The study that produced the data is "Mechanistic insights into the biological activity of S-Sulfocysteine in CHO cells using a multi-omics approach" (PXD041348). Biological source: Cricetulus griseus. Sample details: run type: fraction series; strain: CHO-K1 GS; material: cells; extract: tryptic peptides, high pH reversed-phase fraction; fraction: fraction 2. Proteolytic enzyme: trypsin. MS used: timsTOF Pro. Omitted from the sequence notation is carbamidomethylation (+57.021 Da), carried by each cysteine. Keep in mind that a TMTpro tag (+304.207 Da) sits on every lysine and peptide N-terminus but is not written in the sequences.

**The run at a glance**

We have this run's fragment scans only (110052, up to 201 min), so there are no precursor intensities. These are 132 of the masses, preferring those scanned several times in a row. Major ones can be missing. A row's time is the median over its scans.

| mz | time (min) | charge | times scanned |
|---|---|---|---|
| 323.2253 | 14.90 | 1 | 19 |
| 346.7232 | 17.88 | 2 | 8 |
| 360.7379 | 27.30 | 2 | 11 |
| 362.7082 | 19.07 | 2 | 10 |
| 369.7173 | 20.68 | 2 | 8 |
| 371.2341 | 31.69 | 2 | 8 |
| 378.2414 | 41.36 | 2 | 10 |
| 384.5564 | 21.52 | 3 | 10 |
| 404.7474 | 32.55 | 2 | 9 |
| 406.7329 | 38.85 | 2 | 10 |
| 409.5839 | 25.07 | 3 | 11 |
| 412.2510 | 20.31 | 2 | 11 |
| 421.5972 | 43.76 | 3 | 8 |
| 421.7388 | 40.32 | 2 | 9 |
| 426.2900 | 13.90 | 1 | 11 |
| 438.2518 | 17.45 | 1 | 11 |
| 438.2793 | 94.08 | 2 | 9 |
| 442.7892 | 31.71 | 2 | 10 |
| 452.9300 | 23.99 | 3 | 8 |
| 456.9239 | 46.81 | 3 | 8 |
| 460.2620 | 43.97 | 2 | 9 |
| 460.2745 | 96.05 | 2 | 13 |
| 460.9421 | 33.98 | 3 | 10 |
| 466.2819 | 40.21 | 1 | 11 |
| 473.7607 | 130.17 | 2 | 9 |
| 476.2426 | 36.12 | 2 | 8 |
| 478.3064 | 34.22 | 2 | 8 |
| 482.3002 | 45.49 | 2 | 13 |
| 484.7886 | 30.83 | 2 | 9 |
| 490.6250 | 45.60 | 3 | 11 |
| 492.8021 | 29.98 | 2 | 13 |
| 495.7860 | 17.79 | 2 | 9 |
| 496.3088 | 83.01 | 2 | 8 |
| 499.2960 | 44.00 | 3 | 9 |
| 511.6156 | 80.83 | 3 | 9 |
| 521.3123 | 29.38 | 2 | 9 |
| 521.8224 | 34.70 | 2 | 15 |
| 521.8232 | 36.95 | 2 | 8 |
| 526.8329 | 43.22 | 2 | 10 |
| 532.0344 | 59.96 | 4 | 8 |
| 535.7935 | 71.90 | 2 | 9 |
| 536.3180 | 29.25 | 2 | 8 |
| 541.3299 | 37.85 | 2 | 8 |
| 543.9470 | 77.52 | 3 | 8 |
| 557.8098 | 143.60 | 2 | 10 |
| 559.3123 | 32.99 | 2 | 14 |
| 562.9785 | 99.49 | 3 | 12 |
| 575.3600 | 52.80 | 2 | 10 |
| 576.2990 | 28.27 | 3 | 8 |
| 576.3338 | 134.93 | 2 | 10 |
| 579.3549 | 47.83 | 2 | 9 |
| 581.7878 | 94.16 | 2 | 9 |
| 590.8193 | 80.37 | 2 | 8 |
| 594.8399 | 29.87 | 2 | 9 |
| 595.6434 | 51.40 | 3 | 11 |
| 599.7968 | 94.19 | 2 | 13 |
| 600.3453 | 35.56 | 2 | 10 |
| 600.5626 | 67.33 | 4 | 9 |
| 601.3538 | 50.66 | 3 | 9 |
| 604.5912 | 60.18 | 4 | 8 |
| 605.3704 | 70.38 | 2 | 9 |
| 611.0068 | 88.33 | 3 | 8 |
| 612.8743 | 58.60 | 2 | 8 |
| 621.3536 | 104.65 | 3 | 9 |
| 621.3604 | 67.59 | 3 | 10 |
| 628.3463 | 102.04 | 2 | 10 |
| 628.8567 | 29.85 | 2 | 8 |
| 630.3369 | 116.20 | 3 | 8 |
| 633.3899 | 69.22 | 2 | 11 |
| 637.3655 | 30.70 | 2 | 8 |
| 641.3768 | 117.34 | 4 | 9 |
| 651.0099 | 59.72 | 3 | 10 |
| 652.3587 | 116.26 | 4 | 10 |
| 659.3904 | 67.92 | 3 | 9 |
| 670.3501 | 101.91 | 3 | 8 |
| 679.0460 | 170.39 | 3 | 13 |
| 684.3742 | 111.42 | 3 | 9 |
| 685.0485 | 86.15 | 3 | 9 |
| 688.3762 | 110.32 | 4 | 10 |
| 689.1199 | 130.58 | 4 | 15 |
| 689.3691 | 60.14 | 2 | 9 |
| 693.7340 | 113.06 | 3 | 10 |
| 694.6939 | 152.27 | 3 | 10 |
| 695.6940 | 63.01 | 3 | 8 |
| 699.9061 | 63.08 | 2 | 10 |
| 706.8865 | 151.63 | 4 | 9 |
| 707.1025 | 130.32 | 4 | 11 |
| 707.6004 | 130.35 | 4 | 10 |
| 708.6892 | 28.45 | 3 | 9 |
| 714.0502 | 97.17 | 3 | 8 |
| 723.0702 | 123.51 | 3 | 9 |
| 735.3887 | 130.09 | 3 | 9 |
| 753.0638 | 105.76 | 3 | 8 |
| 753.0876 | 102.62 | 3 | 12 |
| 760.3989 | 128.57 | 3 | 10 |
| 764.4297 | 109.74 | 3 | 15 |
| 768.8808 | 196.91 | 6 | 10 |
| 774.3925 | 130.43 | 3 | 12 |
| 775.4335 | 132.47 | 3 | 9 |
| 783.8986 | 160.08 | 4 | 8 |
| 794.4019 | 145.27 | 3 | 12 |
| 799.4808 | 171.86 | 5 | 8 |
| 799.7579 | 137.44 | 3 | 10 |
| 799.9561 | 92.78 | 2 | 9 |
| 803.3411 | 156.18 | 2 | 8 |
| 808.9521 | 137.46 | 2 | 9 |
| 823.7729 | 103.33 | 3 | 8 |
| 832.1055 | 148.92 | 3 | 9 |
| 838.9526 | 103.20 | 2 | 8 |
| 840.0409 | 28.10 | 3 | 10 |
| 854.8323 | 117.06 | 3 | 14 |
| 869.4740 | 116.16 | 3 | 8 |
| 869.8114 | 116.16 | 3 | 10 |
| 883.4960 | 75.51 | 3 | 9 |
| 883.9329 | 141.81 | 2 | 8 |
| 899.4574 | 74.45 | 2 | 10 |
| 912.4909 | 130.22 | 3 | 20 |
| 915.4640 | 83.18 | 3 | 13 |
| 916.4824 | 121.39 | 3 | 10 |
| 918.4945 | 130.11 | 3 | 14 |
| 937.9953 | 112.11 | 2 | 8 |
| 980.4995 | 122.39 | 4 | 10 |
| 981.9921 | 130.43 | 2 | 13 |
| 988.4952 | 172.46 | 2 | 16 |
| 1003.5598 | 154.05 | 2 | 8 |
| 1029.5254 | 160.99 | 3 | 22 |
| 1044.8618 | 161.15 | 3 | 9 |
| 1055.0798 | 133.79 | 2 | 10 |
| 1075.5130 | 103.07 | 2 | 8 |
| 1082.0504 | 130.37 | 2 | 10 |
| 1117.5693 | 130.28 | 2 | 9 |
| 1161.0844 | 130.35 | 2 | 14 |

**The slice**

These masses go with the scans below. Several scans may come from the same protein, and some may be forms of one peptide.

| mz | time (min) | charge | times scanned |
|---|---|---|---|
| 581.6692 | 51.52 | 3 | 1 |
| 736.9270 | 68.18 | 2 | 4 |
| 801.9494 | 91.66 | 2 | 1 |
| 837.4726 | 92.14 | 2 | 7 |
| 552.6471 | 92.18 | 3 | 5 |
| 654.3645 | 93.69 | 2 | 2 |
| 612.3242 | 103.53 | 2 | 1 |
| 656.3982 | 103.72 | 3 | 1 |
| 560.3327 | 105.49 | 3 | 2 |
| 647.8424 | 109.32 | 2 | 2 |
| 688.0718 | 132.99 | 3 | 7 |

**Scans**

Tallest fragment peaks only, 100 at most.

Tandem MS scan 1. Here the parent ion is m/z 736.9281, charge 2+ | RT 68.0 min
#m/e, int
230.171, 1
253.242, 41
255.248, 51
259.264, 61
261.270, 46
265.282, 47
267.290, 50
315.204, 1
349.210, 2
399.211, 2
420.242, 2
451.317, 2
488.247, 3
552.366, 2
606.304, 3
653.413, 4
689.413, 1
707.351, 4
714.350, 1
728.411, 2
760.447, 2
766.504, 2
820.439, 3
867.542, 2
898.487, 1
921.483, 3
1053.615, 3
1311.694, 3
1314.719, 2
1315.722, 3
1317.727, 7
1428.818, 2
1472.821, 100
Fragment assignments: y1 451.317 | y2 552.366 | y3 653.413 | y4 766.504 | y5 867.542 | y7 1053.615 | b1 420.242 | b3 606.304 | b4 707.351 | b5 820.439 | b6 921.483 | precursor-NH3(2+) 728.411
Leading candidate: DGETLTTK, good, 90%
Protein: Adrenal ferredoxin (Fdx1, A0A8C2MP60)

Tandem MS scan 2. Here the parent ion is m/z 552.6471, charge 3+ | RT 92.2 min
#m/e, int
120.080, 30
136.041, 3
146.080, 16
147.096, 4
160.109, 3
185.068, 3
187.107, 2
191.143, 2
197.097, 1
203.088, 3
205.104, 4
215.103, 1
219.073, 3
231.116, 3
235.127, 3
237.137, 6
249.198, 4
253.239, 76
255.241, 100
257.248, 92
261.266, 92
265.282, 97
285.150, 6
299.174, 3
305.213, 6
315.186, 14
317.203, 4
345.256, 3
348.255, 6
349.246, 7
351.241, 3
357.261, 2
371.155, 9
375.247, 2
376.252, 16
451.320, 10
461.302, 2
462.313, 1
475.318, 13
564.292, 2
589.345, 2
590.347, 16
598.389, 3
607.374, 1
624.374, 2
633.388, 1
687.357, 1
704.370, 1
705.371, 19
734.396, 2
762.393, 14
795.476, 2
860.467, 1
Fragment assignments: y1 451.320 | y2 598.389 | y4 795.476 | b1 376.252 | b2 475.318 | b3 590.347 | b4 705.371 | b5 762.393 | b4-H2O 687.357 | a1 348.255 | a5 734.396 | imm(F) 120.080 | cleaved tag 305.213
Leading candidate: AVDDGVNT(-h2o)FK, good, 85%
Protein: T-complex protein 1 subunit theta (Cct8, A0A8C2QC84)

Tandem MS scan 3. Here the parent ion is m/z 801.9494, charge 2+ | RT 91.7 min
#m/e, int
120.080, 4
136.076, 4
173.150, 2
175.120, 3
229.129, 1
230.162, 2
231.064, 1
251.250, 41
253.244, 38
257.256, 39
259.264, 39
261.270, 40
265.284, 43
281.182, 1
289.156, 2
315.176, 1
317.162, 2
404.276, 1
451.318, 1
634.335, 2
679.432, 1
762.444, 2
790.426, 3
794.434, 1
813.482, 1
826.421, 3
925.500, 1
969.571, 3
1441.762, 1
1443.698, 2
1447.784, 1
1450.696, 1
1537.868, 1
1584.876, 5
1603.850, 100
Fragment assignments: y1 451.318 | y4 813.482 | y6 969.571 | b1 404.276 | b3 634.335 | b5 790.426 | imm(F) 120.080
Leading candidate: VDDGVNTFK, tentative, 45%
Protein: T-complex protein 1 subunit theta (Cct8, A0A8C2QC84), if the peptide is right

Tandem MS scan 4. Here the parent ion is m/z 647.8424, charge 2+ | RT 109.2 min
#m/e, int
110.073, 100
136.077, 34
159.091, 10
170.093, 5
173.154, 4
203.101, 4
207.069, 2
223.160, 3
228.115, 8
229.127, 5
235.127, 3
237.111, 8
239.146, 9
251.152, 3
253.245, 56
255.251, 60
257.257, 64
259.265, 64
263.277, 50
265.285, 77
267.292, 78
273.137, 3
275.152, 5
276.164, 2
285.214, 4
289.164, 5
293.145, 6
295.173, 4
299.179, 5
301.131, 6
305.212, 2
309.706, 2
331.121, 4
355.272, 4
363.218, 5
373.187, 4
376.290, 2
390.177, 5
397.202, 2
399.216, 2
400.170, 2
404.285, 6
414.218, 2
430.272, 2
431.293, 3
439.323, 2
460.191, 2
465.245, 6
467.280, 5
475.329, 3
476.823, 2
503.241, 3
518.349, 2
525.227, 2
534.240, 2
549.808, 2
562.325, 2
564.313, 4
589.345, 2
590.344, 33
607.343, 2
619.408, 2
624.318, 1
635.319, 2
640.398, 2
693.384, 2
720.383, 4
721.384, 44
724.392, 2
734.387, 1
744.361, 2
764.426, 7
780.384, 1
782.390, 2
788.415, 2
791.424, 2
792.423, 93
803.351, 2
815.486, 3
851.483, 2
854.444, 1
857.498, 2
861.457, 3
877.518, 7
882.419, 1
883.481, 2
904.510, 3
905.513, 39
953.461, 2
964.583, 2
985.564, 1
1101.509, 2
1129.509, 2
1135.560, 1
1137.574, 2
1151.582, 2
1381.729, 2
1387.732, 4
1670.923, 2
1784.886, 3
Fragment assignments: y3 390.177 | b1 404.285 | b2 475.329 | b3 590.344 | b4 721.384 | b5 792.423 | b6 905.513 | a1 376.290 | a5 764.426 | a6 877.518 | imm(H) 110.073 | imm(Y) 136.077 | cleaved tag 305.212
Leading candidate: VADMALHYA, good, 90%
Protein: T-complex protein 1 subunit theta (Cct8, A0A8C2QC84)

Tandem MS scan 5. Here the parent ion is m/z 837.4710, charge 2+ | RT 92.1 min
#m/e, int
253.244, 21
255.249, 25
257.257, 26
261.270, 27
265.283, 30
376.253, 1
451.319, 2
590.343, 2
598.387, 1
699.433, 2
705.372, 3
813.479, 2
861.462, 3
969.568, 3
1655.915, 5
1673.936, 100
Against scan 2, this peptide measures about 18.01 Da heavier. Shared peaks include scan 2's b1, b3, b4, y1 and y2. Moved by the same mass: that scan's y4 to 813.479.
Fragment assignments: y1 451.319 | y2 598.387 | y3 699.433 | y4 813.479 | y6 969.568 | b1 376.253 | b3 590.343 | b4 705.372 | b6 861.462 | precursor 1673.936
Leading candidate: AVDDGVNTFK, good, 90%
Protein: T-complex protein 1 subunit theta (Cct8, A0A8C2QC84)

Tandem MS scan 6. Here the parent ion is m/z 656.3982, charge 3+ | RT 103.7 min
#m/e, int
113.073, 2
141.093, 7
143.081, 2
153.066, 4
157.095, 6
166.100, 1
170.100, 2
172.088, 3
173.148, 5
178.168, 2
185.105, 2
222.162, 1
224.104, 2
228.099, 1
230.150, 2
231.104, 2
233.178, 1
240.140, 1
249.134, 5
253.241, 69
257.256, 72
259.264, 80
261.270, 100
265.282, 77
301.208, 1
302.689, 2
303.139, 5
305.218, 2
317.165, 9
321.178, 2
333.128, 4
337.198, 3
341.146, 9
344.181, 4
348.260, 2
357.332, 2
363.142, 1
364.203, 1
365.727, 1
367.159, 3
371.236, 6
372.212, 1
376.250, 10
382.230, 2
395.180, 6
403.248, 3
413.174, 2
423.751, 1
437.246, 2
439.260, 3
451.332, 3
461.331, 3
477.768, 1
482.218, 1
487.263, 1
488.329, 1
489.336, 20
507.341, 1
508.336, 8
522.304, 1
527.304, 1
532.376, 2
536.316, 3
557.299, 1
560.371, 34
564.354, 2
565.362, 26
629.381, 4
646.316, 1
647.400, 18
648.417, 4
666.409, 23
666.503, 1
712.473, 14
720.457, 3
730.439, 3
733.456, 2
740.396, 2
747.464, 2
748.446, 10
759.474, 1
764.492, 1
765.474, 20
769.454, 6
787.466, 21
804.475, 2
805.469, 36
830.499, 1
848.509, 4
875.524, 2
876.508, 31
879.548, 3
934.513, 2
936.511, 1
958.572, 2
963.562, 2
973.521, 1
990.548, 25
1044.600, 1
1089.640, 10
Fragment assignments: y2 508.336 | y3 565.362 | y4 666.409 | y5 765.474 | b1 376.250 | b2 489.336 | b3 560.371 | b4 647.400 | b5 748.446 | b6 805.469 | b7 876.508 | b8 990.548 | y5-H2O 747.464 | b5-H2O 730.439 | b6-H2O 787.466 | b8-NH3 973.521 | a1 348.260 | a3 532.376 | a5 720.457 | a7 848.509
Leading candidate: AIASTGANVIVTGGK, firm, 99%
Protein: T-complex protein 1 subunit theta (Cct8, A0A8C2QC84)

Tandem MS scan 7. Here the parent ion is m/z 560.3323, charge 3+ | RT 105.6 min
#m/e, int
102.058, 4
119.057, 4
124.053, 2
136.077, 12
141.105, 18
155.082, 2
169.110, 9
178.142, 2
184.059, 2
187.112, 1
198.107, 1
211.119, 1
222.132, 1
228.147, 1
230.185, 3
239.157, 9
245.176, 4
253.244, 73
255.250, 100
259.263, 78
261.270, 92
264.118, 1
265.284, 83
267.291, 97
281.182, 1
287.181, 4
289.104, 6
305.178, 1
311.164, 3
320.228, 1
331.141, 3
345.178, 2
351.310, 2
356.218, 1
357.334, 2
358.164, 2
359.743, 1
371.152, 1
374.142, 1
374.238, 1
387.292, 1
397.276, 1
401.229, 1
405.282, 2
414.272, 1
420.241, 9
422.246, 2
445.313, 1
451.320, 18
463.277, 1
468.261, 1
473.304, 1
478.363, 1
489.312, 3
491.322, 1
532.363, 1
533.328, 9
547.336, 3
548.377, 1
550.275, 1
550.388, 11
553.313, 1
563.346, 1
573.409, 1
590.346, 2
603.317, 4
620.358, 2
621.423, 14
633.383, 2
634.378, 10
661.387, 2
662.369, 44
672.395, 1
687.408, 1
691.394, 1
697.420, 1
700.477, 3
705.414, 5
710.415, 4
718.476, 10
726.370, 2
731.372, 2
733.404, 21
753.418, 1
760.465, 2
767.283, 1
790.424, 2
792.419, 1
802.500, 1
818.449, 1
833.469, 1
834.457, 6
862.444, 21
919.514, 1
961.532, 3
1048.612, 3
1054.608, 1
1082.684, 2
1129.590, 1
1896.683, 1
Fragment assignments: y1 451.320 | y2 550.388 | y3 621.423 | y4 718.476 | y4(2+) 359.743 | b1 420.241 | b2 533.328 | b3 662.369 | b4 733.404 | b5 862.444 | b8 1129.590 | a3 634.378 | a4 705.414 | a5 834.457
Leading candidate: DIEAEVPAVK, firm, 99%
Protein: T-complex protein 1 subunit theta (Cct8, A0A8C2QC84)

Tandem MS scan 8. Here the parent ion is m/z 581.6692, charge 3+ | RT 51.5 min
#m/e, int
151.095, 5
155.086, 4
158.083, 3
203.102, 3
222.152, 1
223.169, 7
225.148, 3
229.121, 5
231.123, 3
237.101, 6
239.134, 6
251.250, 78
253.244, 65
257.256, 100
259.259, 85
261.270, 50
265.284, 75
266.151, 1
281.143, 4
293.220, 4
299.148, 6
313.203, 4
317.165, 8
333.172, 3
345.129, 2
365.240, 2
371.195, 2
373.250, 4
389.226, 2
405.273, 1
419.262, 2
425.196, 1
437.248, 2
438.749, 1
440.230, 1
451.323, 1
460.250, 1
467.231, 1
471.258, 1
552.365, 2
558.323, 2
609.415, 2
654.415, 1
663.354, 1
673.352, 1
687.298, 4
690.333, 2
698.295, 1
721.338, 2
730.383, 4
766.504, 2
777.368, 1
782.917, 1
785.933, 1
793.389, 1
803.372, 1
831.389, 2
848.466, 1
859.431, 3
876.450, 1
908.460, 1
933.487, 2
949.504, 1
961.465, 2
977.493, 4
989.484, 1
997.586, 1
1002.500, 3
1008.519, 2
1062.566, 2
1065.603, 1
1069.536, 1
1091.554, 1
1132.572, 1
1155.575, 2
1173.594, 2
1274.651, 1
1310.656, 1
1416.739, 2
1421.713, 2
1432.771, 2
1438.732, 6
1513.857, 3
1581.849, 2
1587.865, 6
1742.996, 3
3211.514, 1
Against scan 1, the neutral mass is about 270.14 Da heavier. The peaks in common include scan 1's y1, y2 and y4. Moved by the same mass: scan 1's b3 to 876.450 (b5 here), b4 to 977.493 (b6 here).
Fragment assignments: y1 451.323 | y2 552.365 | y4 766.504 | b1 419.262 | b5 876.450 | b6 977.493 | b2-NH3 558.323 | b3-NH3 673.352 | b4-NH3 730.383 | b5-NH3 859.431 | b9-H2O 1274.651 | a6 949.504 | precursor 1742.996
Leading candidate: NRDGETLTTK, good, 90%
Protein: Adrenal ferredoxin (Fdx1, A0A8C2MP60)

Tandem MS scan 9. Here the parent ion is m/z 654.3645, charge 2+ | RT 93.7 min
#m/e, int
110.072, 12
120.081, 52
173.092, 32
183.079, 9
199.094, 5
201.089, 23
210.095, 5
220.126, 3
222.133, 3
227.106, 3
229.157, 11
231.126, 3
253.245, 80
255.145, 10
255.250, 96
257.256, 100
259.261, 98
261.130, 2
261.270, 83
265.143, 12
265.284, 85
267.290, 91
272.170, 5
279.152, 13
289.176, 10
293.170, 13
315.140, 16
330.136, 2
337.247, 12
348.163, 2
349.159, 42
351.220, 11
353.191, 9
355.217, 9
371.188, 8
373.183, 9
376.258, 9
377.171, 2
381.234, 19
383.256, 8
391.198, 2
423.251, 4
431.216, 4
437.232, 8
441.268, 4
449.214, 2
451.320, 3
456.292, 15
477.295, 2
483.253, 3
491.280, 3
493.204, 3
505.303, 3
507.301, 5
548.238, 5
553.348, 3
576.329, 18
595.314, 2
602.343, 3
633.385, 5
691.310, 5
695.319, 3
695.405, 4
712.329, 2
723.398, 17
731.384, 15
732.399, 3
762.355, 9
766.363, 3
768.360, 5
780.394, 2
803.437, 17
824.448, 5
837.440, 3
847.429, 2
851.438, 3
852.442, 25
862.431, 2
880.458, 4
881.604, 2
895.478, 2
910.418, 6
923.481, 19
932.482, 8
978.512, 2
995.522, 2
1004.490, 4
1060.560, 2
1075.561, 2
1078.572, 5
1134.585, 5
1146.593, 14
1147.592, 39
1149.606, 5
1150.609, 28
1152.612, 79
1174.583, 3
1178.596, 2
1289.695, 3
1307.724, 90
Fragment assignments: y2 272.170 | y4 456.292 | y5(2+) 293.170 | y6 732.399 | y7 803.437 | y8 932.482 | b1 376.258 | b3 576.329 | b4 723.398 | b5 852.442 | b6 923.481 | y2-NH3 255.145 | a2 477.295 | a4 695.405 | a5 824.448 | a6 895.478 | precursor 1307.724 | imm(F) 120.081
Leading candidate: AEAFEAIPR, good, 90%
Protein: T-complex protein 1 subunit theta (Cct8, A0A8C2QC84)

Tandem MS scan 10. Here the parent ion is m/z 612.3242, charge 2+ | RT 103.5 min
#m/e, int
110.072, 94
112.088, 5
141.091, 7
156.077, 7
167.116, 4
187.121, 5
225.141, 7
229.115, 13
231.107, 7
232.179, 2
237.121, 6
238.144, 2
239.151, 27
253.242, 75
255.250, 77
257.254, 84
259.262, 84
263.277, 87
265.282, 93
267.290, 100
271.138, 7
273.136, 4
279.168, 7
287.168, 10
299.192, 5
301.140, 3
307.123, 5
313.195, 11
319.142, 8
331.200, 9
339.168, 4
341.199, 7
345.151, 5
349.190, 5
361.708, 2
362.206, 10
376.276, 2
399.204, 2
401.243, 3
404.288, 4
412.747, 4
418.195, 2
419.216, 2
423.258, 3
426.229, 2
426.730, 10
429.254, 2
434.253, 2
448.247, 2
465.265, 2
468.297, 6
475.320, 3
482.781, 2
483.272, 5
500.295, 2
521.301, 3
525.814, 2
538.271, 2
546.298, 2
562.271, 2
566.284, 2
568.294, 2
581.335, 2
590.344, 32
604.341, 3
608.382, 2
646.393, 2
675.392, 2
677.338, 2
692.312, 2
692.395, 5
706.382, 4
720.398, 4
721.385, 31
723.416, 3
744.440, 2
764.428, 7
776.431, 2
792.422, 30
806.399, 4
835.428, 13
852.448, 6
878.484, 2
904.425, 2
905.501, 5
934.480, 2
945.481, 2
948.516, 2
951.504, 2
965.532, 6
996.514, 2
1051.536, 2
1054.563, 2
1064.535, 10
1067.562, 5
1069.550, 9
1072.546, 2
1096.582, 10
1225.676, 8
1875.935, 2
Fragment assignments: y2 319.142 | b1 404.288 | b2 475.320 | b3 590.344 | b4 721.385 | b5 792.422 | b6 905.501 | a5 764.428 | imm(H) 110.072
Leading candidate: VADMALHY, tentative, 45%
Protein: T-complex protein 1 subunit theta (Cct8, A0A8C2QC84), if the peptide is right

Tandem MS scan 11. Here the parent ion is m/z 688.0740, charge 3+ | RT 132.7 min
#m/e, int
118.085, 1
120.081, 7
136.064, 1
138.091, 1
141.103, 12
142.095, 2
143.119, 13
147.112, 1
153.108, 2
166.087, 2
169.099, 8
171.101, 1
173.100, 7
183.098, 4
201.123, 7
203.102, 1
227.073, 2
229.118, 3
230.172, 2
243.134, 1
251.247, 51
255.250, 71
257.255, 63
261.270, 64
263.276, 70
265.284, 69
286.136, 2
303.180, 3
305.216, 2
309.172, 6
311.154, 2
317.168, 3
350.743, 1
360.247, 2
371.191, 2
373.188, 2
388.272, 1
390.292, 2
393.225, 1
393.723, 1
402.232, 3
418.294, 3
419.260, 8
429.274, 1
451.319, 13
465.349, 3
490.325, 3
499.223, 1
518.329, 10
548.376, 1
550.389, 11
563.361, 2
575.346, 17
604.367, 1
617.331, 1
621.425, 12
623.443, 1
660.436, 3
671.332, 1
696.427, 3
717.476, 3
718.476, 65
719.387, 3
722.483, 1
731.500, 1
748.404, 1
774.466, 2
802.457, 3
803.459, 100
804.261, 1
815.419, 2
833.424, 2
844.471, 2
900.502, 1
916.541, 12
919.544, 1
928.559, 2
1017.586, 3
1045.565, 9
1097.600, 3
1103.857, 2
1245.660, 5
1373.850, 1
Compared with scan 7, this peptide measures about 383.23 Da heavier. Recurring here: scan 7's y1, y2, y3 and y4. Shifted by that mass: that scan's b1 to 803.459 (b5 here), b2 to 916.541 (b6 here), b5 to 1245.660 (b9 here).
Fragment assignments: y1 451.319 | y2 550.389 | y3 621.425 | y4 718.476 | b1 419.260 | b2 518.329 | b3 575.346 | b5 803.459 | b6 916.541 | b9 1245.660 | a2 490.325 | cleaved tag 305.216
Leading candidate: NVGLDIEAEVPAVK, firm, 99%
Protein: T-complex protein 1 subunit theta (Cct8, A0A8C2QC84)

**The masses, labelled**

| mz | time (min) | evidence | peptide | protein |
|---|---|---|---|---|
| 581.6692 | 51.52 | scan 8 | NRDGETLTTK | Fdx1 |
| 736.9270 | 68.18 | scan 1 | DGETLTTK | Fdx1 |
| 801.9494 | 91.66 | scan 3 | VDDGVNTFK (only a guess) | Cct8, if the peptide is right |
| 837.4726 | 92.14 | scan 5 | AVDDGVNTFK | Cct8 |
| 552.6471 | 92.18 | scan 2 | AVDDGVNT(-h2o)FK | Cct8 |
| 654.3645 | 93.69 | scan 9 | AEAFEAIPR | Cct8 |
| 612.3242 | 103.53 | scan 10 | VADMALHY (only a guess) | Cct8, if the peptide is right |
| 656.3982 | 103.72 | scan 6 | AIASTGANVIVTGGK | Cct8 |
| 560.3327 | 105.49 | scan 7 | DIEAEVPAVK | Cct8 |
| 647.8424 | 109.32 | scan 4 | VADMALHYA | Cct8 |
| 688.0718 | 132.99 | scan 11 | NVGLDIEAEVPAVK | Cct8 |

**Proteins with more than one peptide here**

- Scans 1 and 8: 2 peptides of Adrenal ferredoxin (Fdx1, A0A8C2MP60). These scans cover residues 77-86 of its 188 residues.
- Scans 2, 4, 5, 6, 7, 9 and 11: 6 peptides of T-complex protein 1 subunit theta (Cct8, A0A8C2QC84). These scans cover residues 282-305, 391-400, 442-450 and 477-490 of its 548 residues. Scans 3 and 10 may belong here too.